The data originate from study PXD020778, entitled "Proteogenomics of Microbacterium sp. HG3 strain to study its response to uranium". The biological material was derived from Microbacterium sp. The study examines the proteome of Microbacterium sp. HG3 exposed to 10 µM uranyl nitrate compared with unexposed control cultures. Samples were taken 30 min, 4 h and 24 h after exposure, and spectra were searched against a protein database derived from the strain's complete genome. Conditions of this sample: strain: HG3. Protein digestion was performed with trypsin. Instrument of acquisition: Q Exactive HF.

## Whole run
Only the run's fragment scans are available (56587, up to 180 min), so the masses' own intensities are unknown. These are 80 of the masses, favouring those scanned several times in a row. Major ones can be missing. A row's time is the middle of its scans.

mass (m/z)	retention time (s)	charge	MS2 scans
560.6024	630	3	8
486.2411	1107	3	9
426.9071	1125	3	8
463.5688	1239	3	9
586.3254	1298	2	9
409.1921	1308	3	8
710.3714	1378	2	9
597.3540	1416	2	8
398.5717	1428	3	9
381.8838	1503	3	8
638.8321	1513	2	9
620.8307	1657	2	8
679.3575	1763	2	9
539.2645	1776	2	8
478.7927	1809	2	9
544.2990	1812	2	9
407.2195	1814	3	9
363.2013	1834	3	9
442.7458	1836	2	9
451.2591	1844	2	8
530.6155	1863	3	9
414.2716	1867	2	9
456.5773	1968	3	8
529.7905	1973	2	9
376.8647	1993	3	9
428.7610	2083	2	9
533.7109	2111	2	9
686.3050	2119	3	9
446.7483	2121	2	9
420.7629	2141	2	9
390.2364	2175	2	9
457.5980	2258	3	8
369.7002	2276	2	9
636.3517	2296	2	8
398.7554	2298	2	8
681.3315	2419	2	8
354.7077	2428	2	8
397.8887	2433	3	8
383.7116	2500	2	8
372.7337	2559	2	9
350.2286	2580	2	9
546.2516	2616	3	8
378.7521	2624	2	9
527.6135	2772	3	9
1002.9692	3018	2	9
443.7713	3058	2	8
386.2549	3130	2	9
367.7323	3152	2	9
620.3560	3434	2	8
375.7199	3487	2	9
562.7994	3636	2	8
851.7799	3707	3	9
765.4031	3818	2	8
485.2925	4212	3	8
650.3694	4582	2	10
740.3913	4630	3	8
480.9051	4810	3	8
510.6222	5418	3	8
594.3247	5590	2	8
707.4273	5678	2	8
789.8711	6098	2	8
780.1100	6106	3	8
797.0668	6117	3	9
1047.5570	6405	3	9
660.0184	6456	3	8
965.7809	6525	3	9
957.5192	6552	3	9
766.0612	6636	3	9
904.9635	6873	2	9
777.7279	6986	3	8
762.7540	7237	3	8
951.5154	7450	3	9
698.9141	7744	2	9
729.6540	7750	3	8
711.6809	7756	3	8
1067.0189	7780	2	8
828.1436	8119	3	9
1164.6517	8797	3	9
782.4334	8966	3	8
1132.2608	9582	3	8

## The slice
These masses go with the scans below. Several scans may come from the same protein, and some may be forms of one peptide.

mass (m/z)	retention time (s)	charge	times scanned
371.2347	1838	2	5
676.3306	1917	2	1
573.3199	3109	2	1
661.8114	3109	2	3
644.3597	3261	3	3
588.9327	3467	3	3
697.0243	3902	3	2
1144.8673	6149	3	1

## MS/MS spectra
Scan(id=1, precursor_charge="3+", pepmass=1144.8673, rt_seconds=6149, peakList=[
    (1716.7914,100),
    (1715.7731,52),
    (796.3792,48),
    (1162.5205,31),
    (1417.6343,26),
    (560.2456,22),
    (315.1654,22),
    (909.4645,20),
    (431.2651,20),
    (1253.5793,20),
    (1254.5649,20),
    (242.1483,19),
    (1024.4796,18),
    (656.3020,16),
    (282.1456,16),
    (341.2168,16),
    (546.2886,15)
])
First choice: INMSNLC(cam)SEILQVNTPTTYNDDLSYDNIGK, probability 0.90
Ion assignments: 242.15 is int(LQ); 315.17 is int(SNL); 341.22 is int(LQV); 431.27 is y4; 546.29 is y5; 560.25 is b5; 656.30 is b6-NH3; 796.38 is y7; 909.46 is y8; 1024.48 is y9; 1162.52 is b10; 1253.58 is y11; 1715.77 is y15; 1716.79 is p++

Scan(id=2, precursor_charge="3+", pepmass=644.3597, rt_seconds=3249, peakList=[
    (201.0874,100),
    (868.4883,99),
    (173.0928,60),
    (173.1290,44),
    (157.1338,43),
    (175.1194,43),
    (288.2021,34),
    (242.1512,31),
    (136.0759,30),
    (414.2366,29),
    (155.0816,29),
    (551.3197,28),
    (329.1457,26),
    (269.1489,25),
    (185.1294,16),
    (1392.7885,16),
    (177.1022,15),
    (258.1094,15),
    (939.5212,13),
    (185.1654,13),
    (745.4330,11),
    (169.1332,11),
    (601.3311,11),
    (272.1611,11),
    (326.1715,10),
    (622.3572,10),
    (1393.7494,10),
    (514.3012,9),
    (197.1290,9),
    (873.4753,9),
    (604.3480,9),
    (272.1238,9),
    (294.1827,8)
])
First choice: AEAGLPPVEKAPGLSPELR, probability 0.99
Ion assignments: 155.08 is int(PG); 169.13 is int(PV-CO); 173.09 is a2; 175.12 is y1; 197.13 is int(PV); 201.09 is b2; 242.15 is int(AGL); 258.11 is int(EAG); 272.12 is b3; 288.20 is y2; 294.18 is int(PPV); 326.17 is int(PVE); 329.15 is b4; 514.30 is y4; 551.32 is int(PPVEK); 601.33 is y5; 622.36 is int(PPVEKA); 868.49 is y8; 939.52 is y9; 1392.79 is y13

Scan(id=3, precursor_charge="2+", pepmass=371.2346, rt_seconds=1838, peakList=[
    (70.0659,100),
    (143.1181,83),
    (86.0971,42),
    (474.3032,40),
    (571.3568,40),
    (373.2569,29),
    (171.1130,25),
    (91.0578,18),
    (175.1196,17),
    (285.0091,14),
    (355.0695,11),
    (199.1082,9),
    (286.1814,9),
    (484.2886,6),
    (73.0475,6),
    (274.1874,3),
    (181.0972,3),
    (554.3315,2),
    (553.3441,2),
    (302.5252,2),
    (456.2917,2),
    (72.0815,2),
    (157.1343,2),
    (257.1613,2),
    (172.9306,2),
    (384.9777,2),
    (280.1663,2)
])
First choice: GLPTVVR, probability 0.99
Ion assignments: 70.07 is imm. P; 72.08 is imm. V; 86.10 is imm. L/I; 143.12 is a2; 171.11 is b2; 175.12 is y1; 181.10 is int(PT-H2O); 199.11 is int(PT); 257.16 is y2-NH3; 274.19 is y2; 286.18 is y5++; 373.26 is y3; 456.29 is y4-H2O; 474.30 is y4; 553.34 is y5-H2O; 554.33 is y5-NH3; 571.36 is y5

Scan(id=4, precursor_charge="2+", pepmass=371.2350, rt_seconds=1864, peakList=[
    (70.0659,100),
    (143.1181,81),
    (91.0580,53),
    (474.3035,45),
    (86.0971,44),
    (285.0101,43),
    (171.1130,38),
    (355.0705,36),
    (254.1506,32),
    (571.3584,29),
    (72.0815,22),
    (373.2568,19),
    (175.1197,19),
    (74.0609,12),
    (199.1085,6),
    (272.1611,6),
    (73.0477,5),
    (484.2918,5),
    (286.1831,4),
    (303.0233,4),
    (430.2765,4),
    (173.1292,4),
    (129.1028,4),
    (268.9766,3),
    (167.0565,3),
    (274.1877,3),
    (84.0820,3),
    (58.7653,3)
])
Same precursor as scan 3 and at about the same time. Shared peaks include scan 3's b2, y1, y2, y3, y4, y5 and y5++.
First choice: GLPTVVR, probability 0.99
Ion assignments: 70.07 is imm. P; 72.08 is imm. V; 74.06 is imm. T; 86.10 is imm. L/I; 143.12 is a2; 171.11 is b2; 175.12 is y1; 199.11 is int(PT); 274.19 is y2; 286.18 is y5++; 373.26 is y3; 474.30 is y4; 571.36 is y5

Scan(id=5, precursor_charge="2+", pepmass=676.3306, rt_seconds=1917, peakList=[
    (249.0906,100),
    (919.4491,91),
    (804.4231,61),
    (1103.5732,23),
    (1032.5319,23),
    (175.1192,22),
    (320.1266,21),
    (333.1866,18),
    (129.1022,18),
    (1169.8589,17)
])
First choice: M(ox)TAIDGAETISAR, probability 0.99
Ion assignments: 175.12 is y1; 249.09 is b2; 320.13 is b3; 333.19 is y3; 804.42 is y8; 919.45 is y9; 1032.53 is y10; 1103.57 is y11

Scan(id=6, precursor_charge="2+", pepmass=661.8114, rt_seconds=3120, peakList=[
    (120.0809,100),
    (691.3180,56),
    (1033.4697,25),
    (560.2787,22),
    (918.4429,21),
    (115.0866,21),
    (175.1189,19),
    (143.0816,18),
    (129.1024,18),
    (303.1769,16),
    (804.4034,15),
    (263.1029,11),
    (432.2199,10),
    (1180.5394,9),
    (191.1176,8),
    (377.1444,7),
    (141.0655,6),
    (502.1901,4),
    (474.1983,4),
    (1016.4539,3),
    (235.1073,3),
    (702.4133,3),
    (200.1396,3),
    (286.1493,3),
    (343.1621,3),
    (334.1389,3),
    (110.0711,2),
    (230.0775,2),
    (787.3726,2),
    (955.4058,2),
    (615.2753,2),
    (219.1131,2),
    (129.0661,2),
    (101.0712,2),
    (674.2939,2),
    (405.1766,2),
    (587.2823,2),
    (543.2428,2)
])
First choice: AAFDNLMQEQR, probability 0.99
Ion assignments: 101.07 is imm. Q; 115.09 is a2; 120.08 is imm. F; 143.08 is b2; 175.12 is y1; 191.12 is int(AF-CO); 219.11 is int(AF); 230.08 is int(DN); 235.11 is int(FD-CO); 263.10 is int(FD); 286.15 is y2-NH3; 303.18 is y2; 334.14 is int(AFD); 343.16 is int(DNL); 377.14 is int(FDN); 405.18 is b4; 432.22 is y3; 474.20 is int(DNLM); 502.19 is b5-NH3; 560.28 is y4; 615.28 is b6-NH3; 674.29 is y5-NH3; 691.32 is y5; 787.37 is y6-NH3; 804.40 is y6; 918.44 is y7; 1016.45 is y8-NH3; 1033.47 is y8; 1180.54 is y9

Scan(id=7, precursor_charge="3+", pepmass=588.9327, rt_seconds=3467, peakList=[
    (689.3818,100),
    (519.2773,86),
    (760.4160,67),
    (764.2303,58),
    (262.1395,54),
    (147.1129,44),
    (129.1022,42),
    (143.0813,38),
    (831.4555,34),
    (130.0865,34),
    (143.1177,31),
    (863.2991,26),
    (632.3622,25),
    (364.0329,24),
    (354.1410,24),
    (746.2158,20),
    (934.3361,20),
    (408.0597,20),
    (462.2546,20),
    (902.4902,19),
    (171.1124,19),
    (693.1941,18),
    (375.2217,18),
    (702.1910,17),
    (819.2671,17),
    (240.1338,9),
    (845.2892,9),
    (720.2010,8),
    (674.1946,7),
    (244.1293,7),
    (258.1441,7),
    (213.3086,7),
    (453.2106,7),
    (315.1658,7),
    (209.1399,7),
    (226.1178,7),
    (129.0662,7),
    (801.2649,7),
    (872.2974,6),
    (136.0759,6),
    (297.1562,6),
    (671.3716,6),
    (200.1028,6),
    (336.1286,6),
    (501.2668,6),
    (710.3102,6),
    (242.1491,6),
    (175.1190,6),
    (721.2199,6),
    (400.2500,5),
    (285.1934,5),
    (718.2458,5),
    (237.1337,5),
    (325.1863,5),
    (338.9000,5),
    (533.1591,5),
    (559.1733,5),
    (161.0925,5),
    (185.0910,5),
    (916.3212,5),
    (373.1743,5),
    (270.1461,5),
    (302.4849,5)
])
First choice: unidentified

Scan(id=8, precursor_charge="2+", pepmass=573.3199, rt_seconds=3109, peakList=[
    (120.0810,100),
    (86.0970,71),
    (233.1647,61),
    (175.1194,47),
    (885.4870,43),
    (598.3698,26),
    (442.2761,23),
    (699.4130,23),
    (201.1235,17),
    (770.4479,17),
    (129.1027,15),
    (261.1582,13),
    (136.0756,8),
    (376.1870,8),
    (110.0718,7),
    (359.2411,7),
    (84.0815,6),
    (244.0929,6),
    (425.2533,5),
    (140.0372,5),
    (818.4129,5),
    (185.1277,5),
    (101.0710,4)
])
First choice: FLDATGVPVAR, probability 0.99
Ion assignments: 86.10 is imm. L/I; 120.08 is imm. F; 175.12 is y1; 233.16 is a2; 261.16 is b2; 376.19 is b3; 425.25 is y4-NH3; 442.28 is y4; 598.37 is y6; 699.41 is y7; 770.45 is y8; 885.49 is y9

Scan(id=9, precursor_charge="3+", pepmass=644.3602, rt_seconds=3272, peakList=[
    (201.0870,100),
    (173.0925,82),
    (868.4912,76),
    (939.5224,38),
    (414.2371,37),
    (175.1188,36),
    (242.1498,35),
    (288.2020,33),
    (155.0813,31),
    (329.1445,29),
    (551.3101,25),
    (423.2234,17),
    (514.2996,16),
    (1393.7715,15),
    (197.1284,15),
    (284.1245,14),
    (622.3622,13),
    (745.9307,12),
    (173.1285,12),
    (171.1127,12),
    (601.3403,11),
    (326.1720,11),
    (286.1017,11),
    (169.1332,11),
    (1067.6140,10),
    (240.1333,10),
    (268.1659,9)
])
Same precursor as scan 2 and at about the same time. The peaks in common include that scan's b2, b4, y1, y2, y4, y5, y8 and y9.
First choice: AEAGLPPVEKAPGLSPELR, probability 0.99
Ion assignments: 155.08 is int(PG); 169.13 is int(PV-CO); 171.11 is int(GL); 173.09 is a2; 175.12 is y1; 197.13 is int(PV); 201.09 is b2; 242.15 is int(AGL); 268.17 is int(GLP); 288.20 is y2; 326.17 is int(PVE); 329.14 is b4; 423.22 is int(PPVE); 514.30 is y4; 601.34 is y5; 868.49 is y8; 939.52 is y9; 1067.61 is y10

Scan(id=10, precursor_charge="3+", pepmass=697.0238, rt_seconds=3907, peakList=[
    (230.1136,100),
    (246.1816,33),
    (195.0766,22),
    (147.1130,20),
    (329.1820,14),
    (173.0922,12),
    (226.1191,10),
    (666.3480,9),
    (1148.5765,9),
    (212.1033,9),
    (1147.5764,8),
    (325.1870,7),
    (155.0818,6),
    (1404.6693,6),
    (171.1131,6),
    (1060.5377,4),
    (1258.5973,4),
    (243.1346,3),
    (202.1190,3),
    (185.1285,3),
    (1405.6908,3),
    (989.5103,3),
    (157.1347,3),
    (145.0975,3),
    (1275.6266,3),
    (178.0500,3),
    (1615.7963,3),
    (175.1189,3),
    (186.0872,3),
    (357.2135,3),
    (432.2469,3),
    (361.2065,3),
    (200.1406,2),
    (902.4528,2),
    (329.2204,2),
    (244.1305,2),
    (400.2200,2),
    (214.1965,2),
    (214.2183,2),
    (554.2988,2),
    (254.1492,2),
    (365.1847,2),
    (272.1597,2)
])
First choice: TQVATALEQSASHVSFADVK, probability 0.99
Ion assignments: 145.10 is int(AT-CO); 147.11 is y1; 155.08 is int(AT-H2O); 157.13 is int(AL-CO); 171.11 is int(VA); 173.09 is int(AT); 185.13 is int(AL); 202.12 is a2; 212.10 is b2-H2O; 226.12 is int(ATA-H2O); 230.11 is b2; 243.13 is int(LE); 244.13 is int(ATA); 246.18 is y2; 254.15 is int(VAT-H2O); 272.16 is int(VAT); 329.18 is b3; 357.21 is int(ATAL); 361.21 is y3; 400.22 is b4; 432.25 is y4; 554.30 is b6-H2O; 666.35 is y6; 989.51 is y9; 1060.54 is y10; 1147.58 is y11; 1148.58 is y11 13C; 1258.60 is y12-NH3; 1275.63 is y12; 1404.67 is y13

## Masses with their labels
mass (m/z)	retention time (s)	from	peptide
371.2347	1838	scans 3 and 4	GLPTVVR
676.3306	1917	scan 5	M(ox)TAIDGAETISAR
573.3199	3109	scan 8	FLDATGVPVAR
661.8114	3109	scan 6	AAFDNLMQEQR
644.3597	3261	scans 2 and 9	AEAGLPPVEKAPGLSPELR
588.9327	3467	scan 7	unknown
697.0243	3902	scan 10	TQVATALEQSASHVSFADVK
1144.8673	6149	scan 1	INMSNLC(cam)SEILQVNTPTTYNDDLSYDNIGK